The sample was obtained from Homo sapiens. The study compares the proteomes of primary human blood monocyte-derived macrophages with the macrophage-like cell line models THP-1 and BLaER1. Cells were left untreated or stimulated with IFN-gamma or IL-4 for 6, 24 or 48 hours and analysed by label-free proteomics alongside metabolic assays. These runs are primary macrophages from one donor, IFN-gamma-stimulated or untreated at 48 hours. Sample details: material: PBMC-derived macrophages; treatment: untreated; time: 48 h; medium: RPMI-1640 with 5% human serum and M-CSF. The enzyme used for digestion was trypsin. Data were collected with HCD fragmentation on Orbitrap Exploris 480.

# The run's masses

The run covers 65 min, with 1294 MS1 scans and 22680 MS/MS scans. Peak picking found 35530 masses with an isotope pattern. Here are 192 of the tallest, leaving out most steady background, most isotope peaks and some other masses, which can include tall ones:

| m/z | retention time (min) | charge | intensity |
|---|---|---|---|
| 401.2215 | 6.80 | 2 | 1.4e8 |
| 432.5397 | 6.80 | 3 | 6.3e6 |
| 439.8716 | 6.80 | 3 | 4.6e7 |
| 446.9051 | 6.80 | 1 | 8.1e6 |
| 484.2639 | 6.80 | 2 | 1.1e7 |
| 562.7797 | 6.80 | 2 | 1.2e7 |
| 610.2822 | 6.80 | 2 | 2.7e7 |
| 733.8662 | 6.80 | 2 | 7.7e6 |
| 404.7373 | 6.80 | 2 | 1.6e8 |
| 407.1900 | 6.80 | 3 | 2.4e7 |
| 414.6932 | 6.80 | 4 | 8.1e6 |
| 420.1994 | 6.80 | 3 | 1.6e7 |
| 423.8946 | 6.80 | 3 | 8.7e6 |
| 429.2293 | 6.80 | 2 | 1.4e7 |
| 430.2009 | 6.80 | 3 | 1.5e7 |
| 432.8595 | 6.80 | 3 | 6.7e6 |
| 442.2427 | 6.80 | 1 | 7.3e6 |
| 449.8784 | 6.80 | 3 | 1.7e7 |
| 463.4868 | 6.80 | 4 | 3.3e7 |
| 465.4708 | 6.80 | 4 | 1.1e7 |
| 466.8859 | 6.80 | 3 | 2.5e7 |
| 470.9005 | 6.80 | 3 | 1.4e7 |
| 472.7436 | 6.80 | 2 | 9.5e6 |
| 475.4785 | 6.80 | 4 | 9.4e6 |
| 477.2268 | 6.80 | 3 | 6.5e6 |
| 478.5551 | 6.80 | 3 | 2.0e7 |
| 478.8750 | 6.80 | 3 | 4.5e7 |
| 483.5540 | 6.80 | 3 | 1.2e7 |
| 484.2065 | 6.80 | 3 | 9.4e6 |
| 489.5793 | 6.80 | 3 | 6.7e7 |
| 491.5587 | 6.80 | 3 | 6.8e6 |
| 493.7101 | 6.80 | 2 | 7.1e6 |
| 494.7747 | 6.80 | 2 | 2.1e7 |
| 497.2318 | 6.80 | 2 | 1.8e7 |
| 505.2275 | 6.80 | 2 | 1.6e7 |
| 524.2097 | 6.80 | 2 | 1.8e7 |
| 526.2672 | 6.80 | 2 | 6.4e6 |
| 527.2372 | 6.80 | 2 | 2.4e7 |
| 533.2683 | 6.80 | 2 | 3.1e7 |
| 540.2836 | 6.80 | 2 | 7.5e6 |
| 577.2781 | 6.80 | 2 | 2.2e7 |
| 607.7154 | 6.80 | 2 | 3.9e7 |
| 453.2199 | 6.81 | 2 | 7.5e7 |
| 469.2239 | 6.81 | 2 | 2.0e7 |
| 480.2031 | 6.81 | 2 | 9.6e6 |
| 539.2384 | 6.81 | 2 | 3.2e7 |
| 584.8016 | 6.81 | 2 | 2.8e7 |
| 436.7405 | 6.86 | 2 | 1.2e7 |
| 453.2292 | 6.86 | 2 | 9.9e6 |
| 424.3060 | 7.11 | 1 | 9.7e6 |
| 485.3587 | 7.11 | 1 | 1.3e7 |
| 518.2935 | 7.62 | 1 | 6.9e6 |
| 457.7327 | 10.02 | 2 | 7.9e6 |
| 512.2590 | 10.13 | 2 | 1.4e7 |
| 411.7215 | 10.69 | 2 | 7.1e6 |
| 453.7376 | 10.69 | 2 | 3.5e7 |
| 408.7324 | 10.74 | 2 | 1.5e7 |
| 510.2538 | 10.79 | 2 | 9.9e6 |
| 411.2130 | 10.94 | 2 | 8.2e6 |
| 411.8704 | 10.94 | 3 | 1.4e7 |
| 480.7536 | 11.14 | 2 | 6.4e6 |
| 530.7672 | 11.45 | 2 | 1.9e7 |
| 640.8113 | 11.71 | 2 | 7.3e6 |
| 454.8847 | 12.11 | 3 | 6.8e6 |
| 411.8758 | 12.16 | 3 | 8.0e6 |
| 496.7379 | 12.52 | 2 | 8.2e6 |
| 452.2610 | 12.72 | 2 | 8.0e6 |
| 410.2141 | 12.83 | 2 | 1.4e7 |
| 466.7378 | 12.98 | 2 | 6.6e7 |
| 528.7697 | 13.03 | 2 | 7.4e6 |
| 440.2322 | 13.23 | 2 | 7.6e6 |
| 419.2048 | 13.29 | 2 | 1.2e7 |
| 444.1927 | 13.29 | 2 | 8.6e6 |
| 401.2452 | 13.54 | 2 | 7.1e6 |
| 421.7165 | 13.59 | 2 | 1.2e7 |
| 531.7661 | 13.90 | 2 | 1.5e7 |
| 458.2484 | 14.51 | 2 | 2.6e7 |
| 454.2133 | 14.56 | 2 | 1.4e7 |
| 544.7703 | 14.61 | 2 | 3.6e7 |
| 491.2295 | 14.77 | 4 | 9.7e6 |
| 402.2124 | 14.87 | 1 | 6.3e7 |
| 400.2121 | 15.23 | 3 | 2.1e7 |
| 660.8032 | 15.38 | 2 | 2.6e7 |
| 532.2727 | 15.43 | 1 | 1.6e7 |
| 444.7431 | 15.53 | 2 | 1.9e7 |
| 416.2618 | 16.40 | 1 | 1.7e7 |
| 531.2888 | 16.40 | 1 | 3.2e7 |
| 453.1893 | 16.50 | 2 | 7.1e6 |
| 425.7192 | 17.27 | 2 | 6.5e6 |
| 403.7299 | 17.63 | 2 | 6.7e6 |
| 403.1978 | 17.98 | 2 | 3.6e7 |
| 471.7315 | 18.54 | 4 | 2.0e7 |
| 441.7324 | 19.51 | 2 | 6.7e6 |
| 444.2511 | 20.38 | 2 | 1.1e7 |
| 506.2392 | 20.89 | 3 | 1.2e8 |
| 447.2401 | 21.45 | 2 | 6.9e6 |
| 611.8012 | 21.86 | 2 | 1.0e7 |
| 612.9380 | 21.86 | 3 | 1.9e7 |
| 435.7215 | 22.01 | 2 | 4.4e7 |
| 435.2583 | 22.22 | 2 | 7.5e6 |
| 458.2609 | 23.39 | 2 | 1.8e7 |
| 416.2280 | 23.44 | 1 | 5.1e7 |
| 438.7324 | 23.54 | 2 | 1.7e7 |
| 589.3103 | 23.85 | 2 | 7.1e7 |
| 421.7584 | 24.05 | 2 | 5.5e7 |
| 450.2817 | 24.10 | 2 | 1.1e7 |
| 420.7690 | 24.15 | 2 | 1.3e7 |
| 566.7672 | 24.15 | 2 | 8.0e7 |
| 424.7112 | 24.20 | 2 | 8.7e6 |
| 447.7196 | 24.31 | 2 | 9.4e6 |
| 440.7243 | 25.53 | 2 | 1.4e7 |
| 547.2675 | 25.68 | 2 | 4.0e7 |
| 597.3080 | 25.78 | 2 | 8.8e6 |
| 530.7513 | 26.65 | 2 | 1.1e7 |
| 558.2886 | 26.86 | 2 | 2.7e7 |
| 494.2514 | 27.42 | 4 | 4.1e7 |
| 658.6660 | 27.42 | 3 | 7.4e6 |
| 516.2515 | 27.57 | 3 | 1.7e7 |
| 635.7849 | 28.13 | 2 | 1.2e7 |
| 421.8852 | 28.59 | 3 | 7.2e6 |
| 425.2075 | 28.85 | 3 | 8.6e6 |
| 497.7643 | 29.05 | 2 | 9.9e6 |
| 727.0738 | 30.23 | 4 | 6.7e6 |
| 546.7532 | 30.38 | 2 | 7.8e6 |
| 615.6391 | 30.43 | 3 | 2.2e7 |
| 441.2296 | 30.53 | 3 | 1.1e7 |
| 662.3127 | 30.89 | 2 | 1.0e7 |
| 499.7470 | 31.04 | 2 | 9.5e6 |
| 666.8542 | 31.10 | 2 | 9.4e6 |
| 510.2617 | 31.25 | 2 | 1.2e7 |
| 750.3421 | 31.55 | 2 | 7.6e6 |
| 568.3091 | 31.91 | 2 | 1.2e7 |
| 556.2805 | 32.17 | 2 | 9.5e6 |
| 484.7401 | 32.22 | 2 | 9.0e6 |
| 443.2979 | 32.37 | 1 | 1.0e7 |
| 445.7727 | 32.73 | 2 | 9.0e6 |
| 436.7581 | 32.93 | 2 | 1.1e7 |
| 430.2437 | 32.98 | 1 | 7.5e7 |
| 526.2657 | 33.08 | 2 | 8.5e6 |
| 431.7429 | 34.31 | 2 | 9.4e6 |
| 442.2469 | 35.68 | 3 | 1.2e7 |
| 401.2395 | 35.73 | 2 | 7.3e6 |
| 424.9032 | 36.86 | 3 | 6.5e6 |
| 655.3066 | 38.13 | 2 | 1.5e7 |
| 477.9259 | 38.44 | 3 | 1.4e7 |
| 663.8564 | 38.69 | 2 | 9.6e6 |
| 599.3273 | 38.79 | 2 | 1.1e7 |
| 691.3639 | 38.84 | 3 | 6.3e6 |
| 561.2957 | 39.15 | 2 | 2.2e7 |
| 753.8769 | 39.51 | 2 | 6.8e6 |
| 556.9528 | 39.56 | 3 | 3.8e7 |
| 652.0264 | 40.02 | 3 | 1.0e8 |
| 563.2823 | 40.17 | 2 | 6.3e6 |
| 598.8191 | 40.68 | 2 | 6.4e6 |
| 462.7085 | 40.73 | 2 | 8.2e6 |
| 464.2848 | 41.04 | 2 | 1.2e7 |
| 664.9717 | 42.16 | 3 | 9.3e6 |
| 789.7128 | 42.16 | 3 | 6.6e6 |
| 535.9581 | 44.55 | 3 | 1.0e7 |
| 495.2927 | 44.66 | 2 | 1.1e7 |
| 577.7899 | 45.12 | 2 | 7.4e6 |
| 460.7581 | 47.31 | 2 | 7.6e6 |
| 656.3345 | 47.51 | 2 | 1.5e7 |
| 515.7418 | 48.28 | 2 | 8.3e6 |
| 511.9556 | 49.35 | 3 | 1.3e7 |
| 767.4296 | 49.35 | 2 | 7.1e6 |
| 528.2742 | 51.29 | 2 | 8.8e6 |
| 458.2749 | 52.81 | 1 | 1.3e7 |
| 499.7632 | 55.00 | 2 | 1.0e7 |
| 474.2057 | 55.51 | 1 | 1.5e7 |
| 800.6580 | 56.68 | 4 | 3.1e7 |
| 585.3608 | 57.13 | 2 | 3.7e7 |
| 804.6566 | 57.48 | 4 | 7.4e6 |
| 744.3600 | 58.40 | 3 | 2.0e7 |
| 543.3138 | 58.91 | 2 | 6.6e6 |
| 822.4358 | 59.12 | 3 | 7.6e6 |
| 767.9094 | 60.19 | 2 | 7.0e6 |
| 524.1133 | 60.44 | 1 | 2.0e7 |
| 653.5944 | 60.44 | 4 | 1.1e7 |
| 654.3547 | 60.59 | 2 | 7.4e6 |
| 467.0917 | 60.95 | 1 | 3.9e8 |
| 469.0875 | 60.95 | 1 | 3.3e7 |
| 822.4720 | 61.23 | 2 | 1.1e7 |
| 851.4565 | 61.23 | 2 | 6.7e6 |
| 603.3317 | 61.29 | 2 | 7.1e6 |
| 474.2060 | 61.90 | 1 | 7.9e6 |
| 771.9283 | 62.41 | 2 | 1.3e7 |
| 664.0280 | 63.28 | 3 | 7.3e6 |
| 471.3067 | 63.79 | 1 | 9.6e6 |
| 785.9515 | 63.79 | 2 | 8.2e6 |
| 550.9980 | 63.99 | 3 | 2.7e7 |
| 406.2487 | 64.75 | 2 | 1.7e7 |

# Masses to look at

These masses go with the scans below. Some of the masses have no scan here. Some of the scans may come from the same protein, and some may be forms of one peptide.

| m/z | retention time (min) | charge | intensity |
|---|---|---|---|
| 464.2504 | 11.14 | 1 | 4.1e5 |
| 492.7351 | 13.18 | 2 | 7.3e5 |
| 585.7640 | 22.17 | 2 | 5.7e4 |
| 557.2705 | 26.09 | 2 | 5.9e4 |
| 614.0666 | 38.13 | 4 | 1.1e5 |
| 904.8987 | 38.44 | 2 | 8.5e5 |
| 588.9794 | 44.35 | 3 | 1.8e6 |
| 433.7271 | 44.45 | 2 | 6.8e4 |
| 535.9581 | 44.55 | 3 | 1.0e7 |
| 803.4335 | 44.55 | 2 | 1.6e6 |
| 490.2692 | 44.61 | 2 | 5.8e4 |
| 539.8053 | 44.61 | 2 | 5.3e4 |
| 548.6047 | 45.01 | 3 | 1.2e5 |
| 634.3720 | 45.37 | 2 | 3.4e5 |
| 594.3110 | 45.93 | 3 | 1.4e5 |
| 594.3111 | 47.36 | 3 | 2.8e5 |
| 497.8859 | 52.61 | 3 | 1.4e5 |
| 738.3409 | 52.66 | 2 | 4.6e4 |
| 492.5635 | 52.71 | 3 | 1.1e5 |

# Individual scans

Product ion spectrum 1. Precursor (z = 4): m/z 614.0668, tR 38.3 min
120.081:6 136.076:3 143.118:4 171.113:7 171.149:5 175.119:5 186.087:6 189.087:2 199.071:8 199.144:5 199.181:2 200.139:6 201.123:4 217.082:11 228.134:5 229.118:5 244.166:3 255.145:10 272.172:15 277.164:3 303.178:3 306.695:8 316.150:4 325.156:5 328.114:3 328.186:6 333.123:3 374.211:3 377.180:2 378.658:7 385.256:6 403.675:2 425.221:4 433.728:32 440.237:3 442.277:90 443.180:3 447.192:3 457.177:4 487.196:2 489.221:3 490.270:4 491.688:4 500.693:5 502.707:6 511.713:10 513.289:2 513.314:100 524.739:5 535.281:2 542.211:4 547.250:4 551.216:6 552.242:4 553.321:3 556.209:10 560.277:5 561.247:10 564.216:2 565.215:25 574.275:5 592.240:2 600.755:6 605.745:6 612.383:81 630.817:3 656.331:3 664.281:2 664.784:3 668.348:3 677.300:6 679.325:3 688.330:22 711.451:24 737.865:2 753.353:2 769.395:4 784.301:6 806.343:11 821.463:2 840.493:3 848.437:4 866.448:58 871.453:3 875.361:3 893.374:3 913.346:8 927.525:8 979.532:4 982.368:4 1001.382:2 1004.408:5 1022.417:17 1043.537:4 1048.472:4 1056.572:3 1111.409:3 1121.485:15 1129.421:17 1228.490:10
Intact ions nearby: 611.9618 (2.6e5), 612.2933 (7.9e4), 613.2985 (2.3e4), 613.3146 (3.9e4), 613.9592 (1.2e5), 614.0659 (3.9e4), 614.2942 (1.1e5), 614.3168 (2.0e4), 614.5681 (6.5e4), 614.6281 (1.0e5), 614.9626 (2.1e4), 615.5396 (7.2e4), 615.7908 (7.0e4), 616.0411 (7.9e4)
ID: AGGM(+15.99)ATTGK(+57.02)EAVLDVIPTDIHQR (medium)
Labelled peaks:
ion	m/z
y7	866.448
y7^2	433.728
b14^2	688.330
internal-VLD	328.186
b3	186.087
y1	175.119
b12^2	574.275
b11^2	524.739
y8^2	490.270
y6	769.395
y7-H2O	848.437
y8	979.532
b11	1048.472
b4	333.123
y5	668.348
b10^2	489.221
b14-H2O^2	679.325
b13^2	630.817
y4^2	277.164
y4	553.321
y2	303.178
y3	440.237
b6-H2O	487.196
b15^2	737.865

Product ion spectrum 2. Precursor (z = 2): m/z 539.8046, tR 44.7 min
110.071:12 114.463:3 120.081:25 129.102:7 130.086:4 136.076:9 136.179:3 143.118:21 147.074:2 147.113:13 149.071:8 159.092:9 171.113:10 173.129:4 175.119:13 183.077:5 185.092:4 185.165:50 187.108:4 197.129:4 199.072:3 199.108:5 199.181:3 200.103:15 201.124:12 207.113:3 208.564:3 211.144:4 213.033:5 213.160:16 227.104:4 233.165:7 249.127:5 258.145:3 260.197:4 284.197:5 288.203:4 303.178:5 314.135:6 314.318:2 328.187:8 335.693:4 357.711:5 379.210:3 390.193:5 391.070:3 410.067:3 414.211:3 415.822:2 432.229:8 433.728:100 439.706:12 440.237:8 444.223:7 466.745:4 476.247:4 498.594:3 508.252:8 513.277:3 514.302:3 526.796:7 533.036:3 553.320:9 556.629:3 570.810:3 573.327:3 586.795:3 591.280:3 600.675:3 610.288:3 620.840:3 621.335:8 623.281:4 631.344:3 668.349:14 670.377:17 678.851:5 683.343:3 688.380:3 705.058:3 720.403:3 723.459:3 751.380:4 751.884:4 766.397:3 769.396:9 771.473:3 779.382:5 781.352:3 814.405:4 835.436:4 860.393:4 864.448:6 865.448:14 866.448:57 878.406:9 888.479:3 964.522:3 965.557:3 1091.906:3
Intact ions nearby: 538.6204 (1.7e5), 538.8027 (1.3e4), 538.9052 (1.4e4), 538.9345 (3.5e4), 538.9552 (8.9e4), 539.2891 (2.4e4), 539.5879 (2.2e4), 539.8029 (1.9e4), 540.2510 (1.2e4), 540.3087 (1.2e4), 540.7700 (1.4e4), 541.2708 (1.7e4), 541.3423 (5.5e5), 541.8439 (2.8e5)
ID: VIPTDIHQR (high)
Labelled peaks:
ion	m/z
y7^2	433.728
y7	866.448
a2	185.165
b2	213.160
y5	668.349
y1	175.119
immonium H	110.071
y4	553.320
y6	769.396
y3	440.237
internal-PTD	314.135
y2	303.178
y6-H2O	751.380
internal-IHQ	379.210

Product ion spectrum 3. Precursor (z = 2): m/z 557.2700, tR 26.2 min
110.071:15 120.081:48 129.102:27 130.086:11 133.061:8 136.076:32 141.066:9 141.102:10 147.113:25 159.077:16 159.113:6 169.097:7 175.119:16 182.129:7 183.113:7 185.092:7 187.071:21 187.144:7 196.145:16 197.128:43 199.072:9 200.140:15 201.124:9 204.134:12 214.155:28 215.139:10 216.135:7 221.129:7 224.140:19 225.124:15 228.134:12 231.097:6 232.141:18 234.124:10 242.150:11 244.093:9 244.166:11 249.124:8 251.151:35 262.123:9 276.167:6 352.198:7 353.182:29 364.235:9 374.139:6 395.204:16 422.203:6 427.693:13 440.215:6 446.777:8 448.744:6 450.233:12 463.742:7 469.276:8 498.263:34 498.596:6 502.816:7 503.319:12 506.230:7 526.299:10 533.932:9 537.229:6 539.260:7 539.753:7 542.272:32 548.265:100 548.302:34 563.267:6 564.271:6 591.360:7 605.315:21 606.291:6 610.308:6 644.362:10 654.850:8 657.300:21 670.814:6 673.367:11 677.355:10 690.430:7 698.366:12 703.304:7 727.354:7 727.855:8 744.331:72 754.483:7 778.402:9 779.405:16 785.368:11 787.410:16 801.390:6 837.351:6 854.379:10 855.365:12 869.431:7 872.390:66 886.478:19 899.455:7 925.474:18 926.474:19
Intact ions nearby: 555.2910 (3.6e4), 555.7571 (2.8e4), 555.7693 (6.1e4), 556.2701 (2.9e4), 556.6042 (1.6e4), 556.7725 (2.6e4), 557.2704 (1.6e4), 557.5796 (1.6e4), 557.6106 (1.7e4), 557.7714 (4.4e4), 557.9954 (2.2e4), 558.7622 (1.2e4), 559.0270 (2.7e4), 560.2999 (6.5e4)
ID: QLQSDFYGR (high)
Labelled peaks:
ion	m/z
precursor-H2O^2	548.265
y6	744.331
y7	872.390
immonium F	120.081
immonium Y	136.076
y4	542.272
b3-NH3	353.182
a2	214.155
y5	657.300
b2-H2O	224.140
y2	232.141
y3	395.204
y1	175.119
b2-NH3	225.124
y7-H2O^2	427.693
y7-NH3	855.365
b2	242.150
y7-H2O	854.379
b3-H2O	352.198
b4-NH3	440.215

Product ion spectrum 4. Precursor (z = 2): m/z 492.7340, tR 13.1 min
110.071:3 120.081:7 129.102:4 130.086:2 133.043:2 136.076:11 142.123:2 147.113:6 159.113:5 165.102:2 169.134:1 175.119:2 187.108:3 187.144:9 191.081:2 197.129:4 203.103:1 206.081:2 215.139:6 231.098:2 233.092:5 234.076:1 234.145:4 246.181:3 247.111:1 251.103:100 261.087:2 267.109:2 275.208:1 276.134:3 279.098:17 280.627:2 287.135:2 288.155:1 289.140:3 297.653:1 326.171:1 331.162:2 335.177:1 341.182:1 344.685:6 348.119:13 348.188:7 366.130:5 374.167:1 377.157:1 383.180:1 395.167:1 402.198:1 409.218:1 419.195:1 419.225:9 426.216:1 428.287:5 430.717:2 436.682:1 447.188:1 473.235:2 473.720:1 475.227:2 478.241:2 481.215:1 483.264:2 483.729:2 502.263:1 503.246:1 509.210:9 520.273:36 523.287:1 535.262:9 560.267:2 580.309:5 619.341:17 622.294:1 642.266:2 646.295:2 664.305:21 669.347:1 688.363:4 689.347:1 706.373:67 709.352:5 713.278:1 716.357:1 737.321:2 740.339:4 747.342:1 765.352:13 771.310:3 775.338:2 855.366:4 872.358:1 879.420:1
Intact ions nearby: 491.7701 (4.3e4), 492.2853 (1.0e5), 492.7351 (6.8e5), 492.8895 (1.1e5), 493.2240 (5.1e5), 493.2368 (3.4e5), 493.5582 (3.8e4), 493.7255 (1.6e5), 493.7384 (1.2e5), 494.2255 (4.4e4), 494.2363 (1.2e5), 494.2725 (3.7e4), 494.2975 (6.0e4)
ID: DYSVTANSK (high)
Labelled peaks:
ion	m/z
a2	251.103
y7	706.373
y5	520.273
b2	279.098
y6	619.341
b3-H2O	348.119
immonium Y	136.076
y4	419.225
y3	348.188
y7-H2O^2	344.685
y1	147.113
b3	366.130
internal-SV-CO	159.113
y2	234.145
y7-H2O	688.363
y1-H2O	129.102
internal-SV	187.108
precursor-H2O^2	483.729
y3-NH3	331.162
y1-NH3	130.086
internal-TAN	287.135
b2-H2O	261.087
b4-H2O	447.188
y5-H2O	502.263
y7-NH3	689.347
y5-NH3	503.246
y4-NH3	402.198
y8-H2O^2	426.216
internal-SVT	288.155
internal-TANS	374.167
Likely co-fragmented peptide: HEQNIDC(+57.02)GGGYVK, charge 3, m/z 492.89; its peaks: y2 246.181, b2 267.109, b3 395.167, b4 509.210, y5 523.287, y6 580.309, b5 622.294, b6 737.321, y7 740.339, y8 855.366

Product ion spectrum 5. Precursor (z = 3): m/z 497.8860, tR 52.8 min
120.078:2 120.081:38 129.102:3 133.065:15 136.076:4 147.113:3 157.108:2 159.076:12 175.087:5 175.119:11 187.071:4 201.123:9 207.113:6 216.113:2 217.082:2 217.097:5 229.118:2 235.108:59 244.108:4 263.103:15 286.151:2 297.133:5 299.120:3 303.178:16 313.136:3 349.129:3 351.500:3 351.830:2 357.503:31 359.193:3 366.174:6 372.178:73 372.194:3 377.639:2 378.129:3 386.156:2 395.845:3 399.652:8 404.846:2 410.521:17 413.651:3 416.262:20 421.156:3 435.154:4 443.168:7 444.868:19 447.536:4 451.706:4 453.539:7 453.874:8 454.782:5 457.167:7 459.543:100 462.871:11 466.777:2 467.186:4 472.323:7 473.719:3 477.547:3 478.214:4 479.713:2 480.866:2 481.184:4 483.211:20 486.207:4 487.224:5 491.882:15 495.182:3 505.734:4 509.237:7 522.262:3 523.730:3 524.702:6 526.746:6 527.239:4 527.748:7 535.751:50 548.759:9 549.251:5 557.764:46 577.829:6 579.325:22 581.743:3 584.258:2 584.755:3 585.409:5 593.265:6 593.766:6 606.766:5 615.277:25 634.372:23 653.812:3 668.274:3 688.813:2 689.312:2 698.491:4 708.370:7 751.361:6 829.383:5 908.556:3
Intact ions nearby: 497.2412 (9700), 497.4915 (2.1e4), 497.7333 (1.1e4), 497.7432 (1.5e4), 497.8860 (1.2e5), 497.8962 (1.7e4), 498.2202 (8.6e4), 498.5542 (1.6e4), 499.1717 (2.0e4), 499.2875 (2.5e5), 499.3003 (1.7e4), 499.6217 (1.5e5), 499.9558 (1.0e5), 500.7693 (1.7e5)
ID: DFDPAVTEYIQR with a calcium ion in place of two protons (+37.947 Da) (unlocalised) (fairly high)
Labelled peaks:
ion	m/z
y11^3	459.543
y9^3	372.178
a2	235.108
y9^2	557.764
immonium F	120.081
y10^2	615.277
y4	579.325
y3	416.262
y10^3	410.521
y2	303.178
precursor-H2O^3	491.882
b2	263.103
y1	175.119
y9-H2O^2	548.759
y8^2	509.237
b4-H2O	457.167
y9-NH3^2	549.251
y10-NH3^2	606.766
immonium Y	136.076
b3	378.129
y7^2	473.719
y1-H2O	157.108
y11^2 isotope	689.312
y2-NH3	286.151
y11^2	688.813

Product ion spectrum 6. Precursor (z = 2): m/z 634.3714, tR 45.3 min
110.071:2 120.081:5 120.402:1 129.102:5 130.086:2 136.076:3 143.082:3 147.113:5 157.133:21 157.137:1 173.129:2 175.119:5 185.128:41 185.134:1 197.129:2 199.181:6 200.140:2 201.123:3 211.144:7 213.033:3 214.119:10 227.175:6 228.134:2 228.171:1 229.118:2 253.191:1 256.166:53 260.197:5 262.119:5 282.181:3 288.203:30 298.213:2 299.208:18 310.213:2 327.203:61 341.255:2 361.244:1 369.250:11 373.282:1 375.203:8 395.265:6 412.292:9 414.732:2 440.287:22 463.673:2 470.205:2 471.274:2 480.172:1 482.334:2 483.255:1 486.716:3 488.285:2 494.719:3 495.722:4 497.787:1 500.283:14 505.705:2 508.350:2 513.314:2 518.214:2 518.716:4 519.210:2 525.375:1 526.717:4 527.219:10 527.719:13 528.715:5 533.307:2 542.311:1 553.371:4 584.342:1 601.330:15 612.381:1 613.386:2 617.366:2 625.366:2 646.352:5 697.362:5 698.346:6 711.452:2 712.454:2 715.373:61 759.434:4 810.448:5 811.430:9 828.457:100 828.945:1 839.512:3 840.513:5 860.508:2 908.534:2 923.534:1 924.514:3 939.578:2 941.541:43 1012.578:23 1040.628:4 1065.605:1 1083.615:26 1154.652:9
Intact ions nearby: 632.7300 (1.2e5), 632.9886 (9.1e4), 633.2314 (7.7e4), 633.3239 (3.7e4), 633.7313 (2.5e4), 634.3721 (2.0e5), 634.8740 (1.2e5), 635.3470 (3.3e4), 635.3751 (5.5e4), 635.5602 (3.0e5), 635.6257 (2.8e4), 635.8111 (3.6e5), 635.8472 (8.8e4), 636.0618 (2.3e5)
ID: IAAAILNTPDLR (high)
Labelled peaks:
ion	m/z
y7	828.457
y6	715.373
b4	327.203
b3	256.166
y8	941.541
b2	185.128
y2	288.203
y10	1083.615
y9	1012.578
b5	440.287
a2	157.133
a4	299.208
y5	601.330
y4	500.283
internal-AAIL	369.250
internal-AAA	214.119
a5	412.292
y11	1154.652
y7-NH3	811.430
internal-IL	227.175
internal-IL-CO	199.181
y6-NH3	698.346
y1	175.119
y6-H2O	697.362
y7-H2O	810.448
b6	553.371
internal-DL-CO	201.123
y8-NH3	924.514
internal-AA	143.082
internal-AIL	298.213
y10-H2O^2	533.307
y8^2	471.274
y7^2	414.732
precursor-H2O^2	625.366
internal-DL	229.118
internal-LN	228.134
internal-LN-CO	200.140
a6	525.375
y9-H2O^2	497.787
y10^2	542.311
y8-H2O	923.534
y10-H2O	1065.605
a3	228.171
y4-NH3	483.255

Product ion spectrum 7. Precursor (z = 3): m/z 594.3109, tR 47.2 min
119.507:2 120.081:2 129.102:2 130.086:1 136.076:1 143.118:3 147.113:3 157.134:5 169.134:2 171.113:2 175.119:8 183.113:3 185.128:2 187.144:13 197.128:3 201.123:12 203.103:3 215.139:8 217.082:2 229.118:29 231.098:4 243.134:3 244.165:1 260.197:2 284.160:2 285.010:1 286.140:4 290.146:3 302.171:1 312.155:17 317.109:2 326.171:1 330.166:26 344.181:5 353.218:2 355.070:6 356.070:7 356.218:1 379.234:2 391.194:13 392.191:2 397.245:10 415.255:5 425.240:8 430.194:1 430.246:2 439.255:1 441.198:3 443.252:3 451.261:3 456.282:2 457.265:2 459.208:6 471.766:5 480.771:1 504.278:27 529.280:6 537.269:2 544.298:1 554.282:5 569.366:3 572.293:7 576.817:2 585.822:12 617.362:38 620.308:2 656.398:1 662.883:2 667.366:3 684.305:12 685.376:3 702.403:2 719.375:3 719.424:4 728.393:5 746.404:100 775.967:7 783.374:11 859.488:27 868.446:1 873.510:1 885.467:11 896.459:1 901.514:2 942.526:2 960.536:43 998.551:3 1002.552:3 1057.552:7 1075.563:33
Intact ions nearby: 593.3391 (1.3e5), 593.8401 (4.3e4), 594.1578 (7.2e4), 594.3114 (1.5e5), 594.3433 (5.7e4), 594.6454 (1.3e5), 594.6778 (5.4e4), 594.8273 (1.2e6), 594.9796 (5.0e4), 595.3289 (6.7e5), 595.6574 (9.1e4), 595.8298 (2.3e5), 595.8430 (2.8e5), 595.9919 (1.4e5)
ID: KLDVLSNDLVM(+15.99)NM(+31.99)LK (low)
Labelled peaks:
ion	m/z
y5	684.305
b8	885.467
y6	783.374
b5	569.366
b9	998.551
y6-CH4SO	719.375
y1	147.113
b4	456.282
y4	537.269
y5-CH4SO	620.308
y2	260.197
y6^2	392.191
y1-H2O	129.102
b8-NH3	868.446
y1-NH3	130.086
y7	896.459
b6	656.398
b4-NH3	439.255

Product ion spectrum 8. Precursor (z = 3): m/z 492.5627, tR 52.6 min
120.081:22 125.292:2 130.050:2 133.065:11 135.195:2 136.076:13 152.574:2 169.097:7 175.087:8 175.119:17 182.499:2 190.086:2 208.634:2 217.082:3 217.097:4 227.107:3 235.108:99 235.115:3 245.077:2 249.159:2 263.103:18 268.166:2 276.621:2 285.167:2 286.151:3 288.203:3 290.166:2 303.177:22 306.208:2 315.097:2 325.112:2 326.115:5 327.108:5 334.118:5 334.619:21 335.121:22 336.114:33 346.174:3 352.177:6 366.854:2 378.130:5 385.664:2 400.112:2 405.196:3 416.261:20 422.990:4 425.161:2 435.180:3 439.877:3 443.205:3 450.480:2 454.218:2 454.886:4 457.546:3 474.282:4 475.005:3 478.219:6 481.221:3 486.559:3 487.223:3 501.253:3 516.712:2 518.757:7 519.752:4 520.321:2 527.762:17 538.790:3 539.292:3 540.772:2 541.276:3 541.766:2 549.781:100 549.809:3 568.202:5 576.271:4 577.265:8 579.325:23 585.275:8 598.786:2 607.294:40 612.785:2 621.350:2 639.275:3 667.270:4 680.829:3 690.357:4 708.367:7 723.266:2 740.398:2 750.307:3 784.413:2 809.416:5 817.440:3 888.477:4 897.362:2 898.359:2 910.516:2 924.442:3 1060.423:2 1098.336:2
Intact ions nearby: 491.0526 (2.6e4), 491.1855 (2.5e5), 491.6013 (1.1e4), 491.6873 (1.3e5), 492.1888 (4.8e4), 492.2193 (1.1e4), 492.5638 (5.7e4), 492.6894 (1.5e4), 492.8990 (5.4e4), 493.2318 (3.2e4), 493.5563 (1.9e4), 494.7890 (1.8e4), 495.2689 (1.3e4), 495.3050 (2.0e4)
Relative to scan 5, this peptide measures about 15.97 Da lighter. Recurring here: that scan's b2, y1, y2, y3 and y4. Shifted by that mass, divided by the ion's charge: scan 5's y10^2 to 607.294, y10^3 to 405.196, y11^2 to 680.829.
ID: DFDPAVTEYIQR with a sodium ion in place of a proton (+21.982 Da); the site is not settled (fairly high)
Labelled peaks:
ion	m/z
a2	235.108
y10^2	607.294
y4	579.325
y2	303.177
immonium F	120.081
y3	416.261
b2	263.103
y1	175.119
immonium Y	136.076
y5	708.367
internal-PA	169.097
y6	809.416
b5	568.202
b6	667.270
y5-H2O	690.357
y9^2 isotope	539.292
a6	639.275
y9^2	538.790
y2-NH3	286.151
y11^2	680.829
b7-H2O	750.307
y10^3	405.196
y5-NH3^2	346.174
precursor-H2O^3	486.559
b3	400.112
y10-NH3^2	598.786
b9	1060.423
y3^2	208.634
y4^2	290.166
y2-H2O	285.167
b8	897.362
internal-PAV	268.166

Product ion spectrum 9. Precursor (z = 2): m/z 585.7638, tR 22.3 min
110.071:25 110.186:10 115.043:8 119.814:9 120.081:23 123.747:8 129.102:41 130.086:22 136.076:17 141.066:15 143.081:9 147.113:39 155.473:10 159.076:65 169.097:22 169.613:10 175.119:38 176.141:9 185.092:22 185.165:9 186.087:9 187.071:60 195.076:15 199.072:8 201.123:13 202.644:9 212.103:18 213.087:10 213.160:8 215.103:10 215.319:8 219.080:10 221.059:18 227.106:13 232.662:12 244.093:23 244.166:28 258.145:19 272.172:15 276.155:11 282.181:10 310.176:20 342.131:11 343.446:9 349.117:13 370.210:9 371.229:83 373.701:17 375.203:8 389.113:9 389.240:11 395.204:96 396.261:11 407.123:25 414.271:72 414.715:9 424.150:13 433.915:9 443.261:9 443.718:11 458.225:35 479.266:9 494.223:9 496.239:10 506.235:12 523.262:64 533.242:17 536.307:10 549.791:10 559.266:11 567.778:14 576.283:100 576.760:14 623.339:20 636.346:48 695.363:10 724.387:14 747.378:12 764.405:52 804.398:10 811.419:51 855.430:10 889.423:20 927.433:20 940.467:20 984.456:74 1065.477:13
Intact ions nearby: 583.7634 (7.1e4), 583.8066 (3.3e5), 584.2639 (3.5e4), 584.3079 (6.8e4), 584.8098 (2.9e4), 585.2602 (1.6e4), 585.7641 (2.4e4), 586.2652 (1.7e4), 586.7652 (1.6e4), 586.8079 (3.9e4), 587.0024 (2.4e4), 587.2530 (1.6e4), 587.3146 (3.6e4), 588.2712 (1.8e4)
ID: DAGM(+31.99)QLQGYR (fairly high)
Labelled peaks:
ion	m/z
y3	395.204
y8	984.456
a2	159.076
y4	523.262
b2	187.071
y6	764.405
y5	636.346
y1	175.119
b4	407.123
b3	244.093
y7	927.433
immonium Y	136.076
internal-M(+31.99)QLQ	533.242
precursor-H2O^2	576.760
internal-GM(+31.99)Q	349.117
y6-NH3	747.378
y4-NH3	506.235
internal-QLQ	370.210
b4-H2O	389.113

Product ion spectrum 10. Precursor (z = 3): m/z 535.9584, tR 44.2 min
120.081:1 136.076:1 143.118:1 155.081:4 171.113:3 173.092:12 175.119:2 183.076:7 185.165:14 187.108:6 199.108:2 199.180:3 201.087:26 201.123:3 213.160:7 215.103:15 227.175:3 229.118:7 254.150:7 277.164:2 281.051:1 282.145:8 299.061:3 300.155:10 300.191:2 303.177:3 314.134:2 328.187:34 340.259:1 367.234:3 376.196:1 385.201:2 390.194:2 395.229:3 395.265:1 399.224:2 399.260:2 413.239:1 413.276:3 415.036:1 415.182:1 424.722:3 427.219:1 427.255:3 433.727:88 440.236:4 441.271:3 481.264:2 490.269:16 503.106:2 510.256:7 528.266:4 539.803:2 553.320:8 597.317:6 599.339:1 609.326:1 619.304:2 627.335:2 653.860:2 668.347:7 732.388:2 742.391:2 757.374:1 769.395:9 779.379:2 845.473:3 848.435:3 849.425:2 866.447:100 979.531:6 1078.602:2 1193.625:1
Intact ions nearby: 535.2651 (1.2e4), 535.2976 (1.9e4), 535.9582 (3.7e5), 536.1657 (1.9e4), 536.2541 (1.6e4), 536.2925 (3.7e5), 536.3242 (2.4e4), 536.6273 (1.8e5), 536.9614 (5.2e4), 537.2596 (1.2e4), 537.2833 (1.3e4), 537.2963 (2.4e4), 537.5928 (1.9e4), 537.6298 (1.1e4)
Compared with scan 2, the neutral mass is about 527.26 Da heavier. Shared peaks include that scan's y1, y2, y3, y4, y5, y6, y7 and y7^2.
ID: EAVLDVIPTDIHQR (high)
Labelled peaks:
ion	m/z
y7	866.447
y7^2	433.727
internal-VLD	328.187
b2	201.087
y8^2	490.269
internal-DV	215.103
internal-VL-CO	185.165
a2	173.092
b3	300.155
y6	769.395
b3-H2O	282.145
y4	553.320
b2-H2O	183.076
internal-LD	229.118
internal-VL	213.160
y5	668.347
b5-H2O	510.256
y8	979.531
internal-DV-CO	187.108
y10^2	597.317
y3	440.236
b5	528.266
internal-VLDV	427.255
y7-H2O^2	424.722
b4-H2O	395.229
internal-AV	171.113
y2	303.177
internal-LD-CO	201.123
internal-LDVI	441.271
y7-H2O	848.435
b6	627.335
y11^2	653.860
internal-PT	199.108
y4^2	277.164
y1	175.119
y8-H2O^2	481.264
y6^2	385.201
y7-NH3	849.425
internal-PTD	314.134
internal-AVLD	399.224
y9^2	539.803
y9	1078.602
y6-H2O^2	376.196
a6	599.339
internal-AV-CO	143.118
internal-IPTD	427.219
y10	1193.625
b6-H2O	609.326
b4	413.239

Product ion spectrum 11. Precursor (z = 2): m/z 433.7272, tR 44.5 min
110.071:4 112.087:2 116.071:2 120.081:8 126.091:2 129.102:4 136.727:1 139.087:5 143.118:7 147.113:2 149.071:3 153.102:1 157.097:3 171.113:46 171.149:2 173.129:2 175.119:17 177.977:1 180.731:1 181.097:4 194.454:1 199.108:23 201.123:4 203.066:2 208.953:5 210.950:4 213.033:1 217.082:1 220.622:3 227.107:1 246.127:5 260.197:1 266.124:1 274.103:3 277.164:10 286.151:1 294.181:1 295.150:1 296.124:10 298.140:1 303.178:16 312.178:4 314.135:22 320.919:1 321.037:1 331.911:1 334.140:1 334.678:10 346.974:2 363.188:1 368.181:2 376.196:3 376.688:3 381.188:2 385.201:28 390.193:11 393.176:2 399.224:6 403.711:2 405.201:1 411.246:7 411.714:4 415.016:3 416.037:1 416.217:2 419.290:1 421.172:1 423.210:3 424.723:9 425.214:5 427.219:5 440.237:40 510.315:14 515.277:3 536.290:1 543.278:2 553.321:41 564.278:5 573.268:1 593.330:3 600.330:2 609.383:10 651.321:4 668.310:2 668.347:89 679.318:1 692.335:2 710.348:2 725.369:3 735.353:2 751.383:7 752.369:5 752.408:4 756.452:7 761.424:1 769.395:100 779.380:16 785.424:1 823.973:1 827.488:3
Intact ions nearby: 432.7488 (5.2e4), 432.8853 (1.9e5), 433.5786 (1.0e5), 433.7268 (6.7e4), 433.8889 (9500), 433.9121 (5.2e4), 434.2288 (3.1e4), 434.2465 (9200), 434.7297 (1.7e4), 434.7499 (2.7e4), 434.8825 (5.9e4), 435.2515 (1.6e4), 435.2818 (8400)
Against scan 2, the neutral mass is about 212.15 Da lighter. Shared peaks include scan 2's y1, y2, y3, y4, y5 and y6.
ID: PTDIHQR (high)
Labelled peaks:
ion	m/z
y6	769.395
y5	668.347
a2	171.113
y4	553.321
y3	440.237
y6^2	385.201
b2	199.108
b3	314.135
y1	175.119
y2	303.178
b3-H2O	296.124
y5^2	334.678
y4^2	277.164
precursor-H2O^2	424.723
y6-H2O	751.383
a4	399.224
y6-NH3	752.369
precursor-NH3^2	425.214
b4	427.219
b5	564.278
y5-NH3	651.321
immonium H	110.071
b2-H2O	181.097
y3-NH3	423.210
y6-NH3^2	376.688
y6-H2O^2	376.196
b6	692.335
immonium R-NH3	112.087
y2-NH3	286.151
internal-TD	217.082
internal-HQ	266.124
y4-NH3	536.290

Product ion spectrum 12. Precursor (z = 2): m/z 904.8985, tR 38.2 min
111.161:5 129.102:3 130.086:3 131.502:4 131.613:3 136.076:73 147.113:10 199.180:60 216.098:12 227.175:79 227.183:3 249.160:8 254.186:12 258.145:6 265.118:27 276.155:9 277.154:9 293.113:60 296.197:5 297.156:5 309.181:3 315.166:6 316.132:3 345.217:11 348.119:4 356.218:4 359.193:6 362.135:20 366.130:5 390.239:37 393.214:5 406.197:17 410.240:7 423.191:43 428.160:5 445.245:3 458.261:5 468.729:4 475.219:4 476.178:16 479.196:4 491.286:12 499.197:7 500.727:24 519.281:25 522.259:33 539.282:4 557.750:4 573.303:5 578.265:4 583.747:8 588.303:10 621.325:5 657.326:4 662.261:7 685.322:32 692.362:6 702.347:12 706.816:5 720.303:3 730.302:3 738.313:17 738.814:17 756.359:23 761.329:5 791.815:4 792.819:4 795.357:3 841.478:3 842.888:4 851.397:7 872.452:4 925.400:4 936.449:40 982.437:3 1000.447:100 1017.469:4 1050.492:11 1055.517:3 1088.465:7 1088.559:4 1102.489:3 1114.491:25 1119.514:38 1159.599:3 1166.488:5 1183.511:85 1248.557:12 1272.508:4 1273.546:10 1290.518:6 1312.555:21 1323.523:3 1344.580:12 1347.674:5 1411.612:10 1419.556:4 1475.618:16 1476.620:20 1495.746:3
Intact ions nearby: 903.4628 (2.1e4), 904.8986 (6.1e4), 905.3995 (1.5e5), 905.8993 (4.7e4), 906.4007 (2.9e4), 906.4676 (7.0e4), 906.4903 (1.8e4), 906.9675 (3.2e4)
ID: LLYEC(+57.02)NPM(+31.99)AYVM(+15.99)EK (fairly high)
Labelled peaks:
ion	m/z
b2	227.175
immonium Y	136.076
a2	199.180
y3	423.191
b3	390.239
y4	522.259
y5	685.322
b4	519.281
y6	756.359
internal-LYE	406.197
a4	491.286
y1	147.113
y2	276.155
y10	1290.518
y6-CH4SO	692.362
y2-H2O	258.145
y3-CH4SO	359.193
y4-CH4SO	458.261
y5-CH4SO	621.325
y11	1419.556
y12^2	791.815
y10-H2O	1272.508
y1-NH3	130.086
y1-H2O	129.102

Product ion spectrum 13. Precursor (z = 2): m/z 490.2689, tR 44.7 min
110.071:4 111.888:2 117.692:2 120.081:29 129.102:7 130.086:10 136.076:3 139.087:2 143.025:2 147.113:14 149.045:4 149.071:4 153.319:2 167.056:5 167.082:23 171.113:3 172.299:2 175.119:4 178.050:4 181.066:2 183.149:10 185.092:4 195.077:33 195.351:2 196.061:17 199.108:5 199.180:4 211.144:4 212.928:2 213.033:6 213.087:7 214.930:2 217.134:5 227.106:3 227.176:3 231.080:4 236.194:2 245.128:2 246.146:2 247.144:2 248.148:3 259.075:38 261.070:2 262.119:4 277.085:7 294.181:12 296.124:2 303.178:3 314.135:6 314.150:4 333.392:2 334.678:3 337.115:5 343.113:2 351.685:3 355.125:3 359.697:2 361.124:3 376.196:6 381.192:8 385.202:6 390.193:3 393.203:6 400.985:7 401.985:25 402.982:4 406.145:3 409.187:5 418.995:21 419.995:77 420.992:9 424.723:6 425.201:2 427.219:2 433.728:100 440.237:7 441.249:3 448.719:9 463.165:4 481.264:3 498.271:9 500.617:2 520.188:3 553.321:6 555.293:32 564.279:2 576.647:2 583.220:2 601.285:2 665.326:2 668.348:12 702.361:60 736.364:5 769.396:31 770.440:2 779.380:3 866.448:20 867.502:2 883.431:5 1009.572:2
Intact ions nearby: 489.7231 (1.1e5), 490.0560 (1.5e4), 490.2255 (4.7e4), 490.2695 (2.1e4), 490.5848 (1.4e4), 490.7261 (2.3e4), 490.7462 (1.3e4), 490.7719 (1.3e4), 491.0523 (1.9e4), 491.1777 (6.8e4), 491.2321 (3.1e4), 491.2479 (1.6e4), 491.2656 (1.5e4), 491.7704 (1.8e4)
Relative to scan 2, this peptide measures about 99.07 Da lighter. The two peak together, so the shorter may have broken off the longer in the ion source. Recurring here: that scan's y1, y2, y3, y4, y5, y6, y7 and y7^2.
ID: IPTDIHQR (high)
Labelled peaks:
ion	m/z
y7^2	433.728
y6	769.396
y7	866.448
y5	668.348
b3-H2O	294.181
a2	183.149
y3	440.237
y4	553.321
y6^2	385.202
y6-H2O^2	376.196
y7-H2O^2	424.723
internal-PTD	314.135
y1	175.119
immonium H	110.071
b2	211.144
y2	303.178
precursor-H2O^2	481.264
y5^2	334.678
b4	427.219
internal-PTDIH	564.279
internal-PTD-H2O	296.124

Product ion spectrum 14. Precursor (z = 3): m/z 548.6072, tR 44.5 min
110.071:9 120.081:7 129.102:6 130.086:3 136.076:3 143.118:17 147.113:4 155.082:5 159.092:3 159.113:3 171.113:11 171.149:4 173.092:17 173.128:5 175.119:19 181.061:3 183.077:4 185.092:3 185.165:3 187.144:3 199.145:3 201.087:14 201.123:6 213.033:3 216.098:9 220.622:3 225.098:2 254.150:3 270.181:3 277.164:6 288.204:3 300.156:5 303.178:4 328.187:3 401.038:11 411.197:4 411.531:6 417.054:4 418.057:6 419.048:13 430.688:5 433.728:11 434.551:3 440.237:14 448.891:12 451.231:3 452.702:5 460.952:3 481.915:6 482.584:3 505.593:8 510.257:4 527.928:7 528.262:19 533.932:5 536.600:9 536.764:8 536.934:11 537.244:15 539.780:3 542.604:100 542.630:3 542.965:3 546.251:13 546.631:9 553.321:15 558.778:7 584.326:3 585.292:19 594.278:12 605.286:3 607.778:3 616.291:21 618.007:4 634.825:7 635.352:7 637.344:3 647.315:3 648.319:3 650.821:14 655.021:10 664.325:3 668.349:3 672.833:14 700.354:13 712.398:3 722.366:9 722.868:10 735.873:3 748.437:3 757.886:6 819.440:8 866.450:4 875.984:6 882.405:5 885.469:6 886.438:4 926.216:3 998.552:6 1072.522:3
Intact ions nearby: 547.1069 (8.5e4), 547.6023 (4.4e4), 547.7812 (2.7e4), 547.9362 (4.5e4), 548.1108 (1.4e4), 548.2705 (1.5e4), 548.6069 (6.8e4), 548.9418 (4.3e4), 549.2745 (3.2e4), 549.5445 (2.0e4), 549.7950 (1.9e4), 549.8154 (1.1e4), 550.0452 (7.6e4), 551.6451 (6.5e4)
ID: no confident match

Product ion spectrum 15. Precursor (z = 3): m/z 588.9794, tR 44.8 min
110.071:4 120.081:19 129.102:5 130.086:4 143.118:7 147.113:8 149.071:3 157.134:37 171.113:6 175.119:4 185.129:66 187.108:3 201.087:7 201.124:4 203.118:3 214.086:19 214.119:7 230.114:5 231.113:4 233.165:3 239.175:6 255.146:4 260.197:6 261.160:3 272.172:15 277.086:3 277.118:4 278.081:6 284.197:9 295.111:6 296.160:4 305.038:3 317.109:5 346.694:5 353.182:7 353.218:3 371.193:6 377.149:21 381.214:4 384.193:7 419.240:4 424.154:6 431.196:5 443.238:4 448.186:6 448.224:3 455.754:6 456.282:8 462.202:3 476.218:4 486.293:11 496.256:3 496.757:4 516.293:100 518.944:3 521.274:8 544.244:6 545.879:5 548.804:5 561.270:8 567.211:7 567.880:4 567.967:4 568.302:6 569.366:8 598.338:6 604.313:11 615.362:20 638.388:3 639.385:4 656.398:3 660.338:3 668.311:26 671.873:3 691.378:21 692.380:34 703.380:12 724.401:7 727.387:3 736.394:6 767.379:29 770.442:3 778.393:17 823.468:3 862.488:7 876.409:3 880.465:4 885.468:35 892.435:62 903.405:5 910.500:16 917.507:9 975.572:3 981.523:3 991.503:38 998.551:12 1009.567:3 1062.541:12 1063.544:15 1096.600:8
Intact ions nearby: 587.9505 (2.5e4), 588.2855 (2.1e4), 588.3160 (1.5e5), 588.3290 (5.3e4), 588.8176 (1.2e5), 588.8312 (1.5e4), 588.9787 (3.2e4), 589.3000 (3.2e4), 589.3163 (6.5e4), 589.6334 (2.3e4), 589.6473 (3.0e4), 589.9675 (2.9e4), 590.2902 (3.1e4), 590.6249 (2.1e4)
ID: KLDVLSNDLVM(+15.99)NM(+15.99)LK (high)
Labelled peaks:
ion	m/z
b8	885.468
y6	767.379
y5	668.311
y6-CH4SO	703.380
b9	998.551
y5-CH4SO	604.313
b4	456.282
y1	147.113
b5	569.366
y4	521.274
y6^2	384.193
y2	260.197
y1-H2O	129.102
y7	880.465
y1-NH3	130.086
b8^2	443.238
b7	770.442
b9-NH3	981.523
b6	656.398
b6-H2O	638.388
Likely co-fragmented peptide: FM(+15.99)EFVSVSVTHPELK, charge 3, m/z 589.30; its peaks: b2 295.111, b3 424.154, y4 486.293, y6 724.401, y7 823.468, y8 910.500, y9 1009.567, y10 1096.600

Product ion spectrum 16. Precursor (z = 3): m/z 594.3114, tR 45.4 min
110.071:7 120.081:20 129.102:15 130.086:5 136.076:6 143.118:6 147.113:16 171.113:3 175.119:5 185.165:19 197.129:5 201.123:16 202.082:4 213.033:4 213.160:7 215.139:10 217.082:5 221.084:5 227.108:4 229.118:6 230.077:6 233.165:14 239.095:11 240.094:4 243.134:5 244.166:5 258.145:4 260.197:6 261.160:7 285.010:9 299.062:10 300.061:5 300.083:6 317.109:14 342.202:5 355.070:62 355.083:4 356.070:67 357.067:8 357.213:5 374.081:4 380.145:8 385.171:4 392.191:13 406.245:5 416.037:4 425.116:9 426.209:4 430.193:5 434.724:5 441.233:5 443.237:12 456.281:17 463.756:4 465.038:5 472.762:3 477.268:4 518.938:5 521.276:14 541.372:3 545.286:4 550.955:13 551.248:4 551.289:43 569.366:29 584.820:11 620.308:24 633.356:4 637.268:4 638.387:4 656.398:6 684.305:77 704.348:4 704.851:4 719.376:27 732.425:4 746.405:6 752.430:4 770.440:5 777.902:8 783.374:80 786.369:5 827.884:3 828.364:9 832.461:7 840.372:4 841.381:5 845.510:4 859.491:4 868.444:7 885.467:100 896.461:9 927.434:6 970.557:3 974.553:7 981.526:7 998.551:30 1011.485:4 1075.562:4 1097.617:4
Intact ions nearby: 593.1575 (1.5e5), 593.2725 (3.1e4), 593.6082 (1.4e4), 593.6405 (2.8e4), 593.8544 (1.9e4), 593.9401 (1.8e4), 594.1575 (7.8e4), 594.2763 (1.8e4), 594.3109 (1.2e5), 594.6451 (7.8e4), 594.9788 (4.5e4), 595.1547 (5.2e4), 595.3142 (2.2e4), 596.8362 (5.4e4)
Relative to scan 15, the neutral mass is about 16.00 Da heavier. The peaks in common include that scan's b6, b7, b8, b8^2, b9, y1, y2 and y4. Shifted by that mass, divided by the ion's charge: scan 15's y5 to 684.305, y6 to 783.374, y6^2 to 392.191, y7 to 896.461.
ID: KLDVLSNDLVM(+31.99)NM(+15.99)LK (fairly high)
Labelled peaks:
ion	m/z
b8	885.467
y6	783.374
y5	684.305
b9	998.551
b5	569.366
y6-CH4SO	719.376
y5-CH4SO	620.308
internal-VL-CO	185.165
b4	456.281
y1	147.113
internal-LS	201.123
y1-H2O	129.102
y4	521.276
internal-SND	317.109
y6^2	392.191
b8^2	443.237
y7	896.461
internal-M(+31.99)NM(+15.99)	425.116
b9-NH3	981.526
b8-NH3	868.444
y7-CH4SO	832.461
internal-VL	213.160
y2	260.197
internal-LD	229.118
b6	656.398
internal-ND	230.077
y1-NH3	130.086
b3	357.213
internal-LSND	430.193
b7	770.440
b8-NH3^2	434.724
b6-H2O	638.387
y12-NH3^2 isotope	704.851
y8	1011.485
internal-SN	202.082
y12-NH3^2	704.348
b7-H2O	752.430
b10	1097.617
a9	970.557
a5	541.372

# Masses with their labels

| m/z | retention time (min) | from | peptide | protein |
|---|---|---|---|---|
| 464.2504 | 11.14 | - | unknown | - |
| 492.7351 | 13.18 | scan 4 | DYSVTANSK | LDHB |
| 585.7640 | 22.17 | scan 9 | DAGM(+31.99)QLQGYR | GOT2 |
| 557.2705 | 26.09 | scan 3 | QLQSDFYGR | EEA1 |
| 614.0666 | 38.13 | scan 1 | AGGM(+15.99)ATTGK(+57.02)EAVLDVIPTDIHQR (uncertain) | FBP1, if the peptide is right |
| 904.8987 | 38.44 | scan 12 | LLYEC(+57.02)NPM(+31.99)AYVM(+15.99)EK | FBP1 |
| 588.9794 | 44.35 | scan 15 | KLDVLSNDLVM(+15.99)NM(+15.99)LK | FBP1 |
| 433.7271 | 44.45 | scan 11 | PTDIHQR | FBP1 |
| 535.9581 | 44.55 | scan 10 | EAVLDVIPTDIHQR | FBP1 |
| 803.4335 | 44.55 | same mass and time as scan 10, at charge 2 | EAVLDVIPTDIHQR | FBP1 |
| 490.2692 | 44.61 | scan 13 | IPTDIHQR | FBP1 |
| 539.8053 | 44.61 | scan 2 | VIPTDIHQR | FBP1 |
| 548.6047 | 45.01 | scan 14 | unknown | - |
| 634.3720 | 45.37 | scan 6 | IAAAILNTPDLR | GOT2 |
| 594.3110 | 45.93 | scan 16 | KLDVLSNDLVM(+31.99)NM(+15.99)LK | FBP1 |
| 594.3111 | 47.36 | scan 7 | KLDVLSNDLVM(+15.99)NM(+31.99)LK (only a guess) | FBP1, if the peptide is right |
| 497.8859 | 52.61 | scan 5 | DFDPAVTEYIQR + a calcium ion in place of two protons (+37.947 Da) (site open) | FBP1 |
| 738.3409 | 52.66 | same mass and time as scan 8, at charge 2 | DFDPAVTEYIQR plus a sodium ion in place of a proton (+21.982 Da), site not determined | FBP1 |
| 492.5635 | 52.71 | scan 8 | DFDPAVTEYIQR with a sodium ion in place of a proton (+21.982 Da); the site is not settled | FBP1 |

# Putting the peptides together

- Scans 2, 5, 8, 10, 11, 12, 13, 15 and 16: 7 peptides of Fructose-1,6-bisphosphatase 1 (FBP1, P09467). These scans cover residues 73-87, 219-230, 278-291 and 301-314 of its 338 residues. Scans 1 and 7 may belong here too.
- Scans 6 and 9: 2 peptides of Aspartate aminotransferase, mitochondrial (GOT2, P00505). These scans cover residues 171-180 and 326-337 of its 430 residues.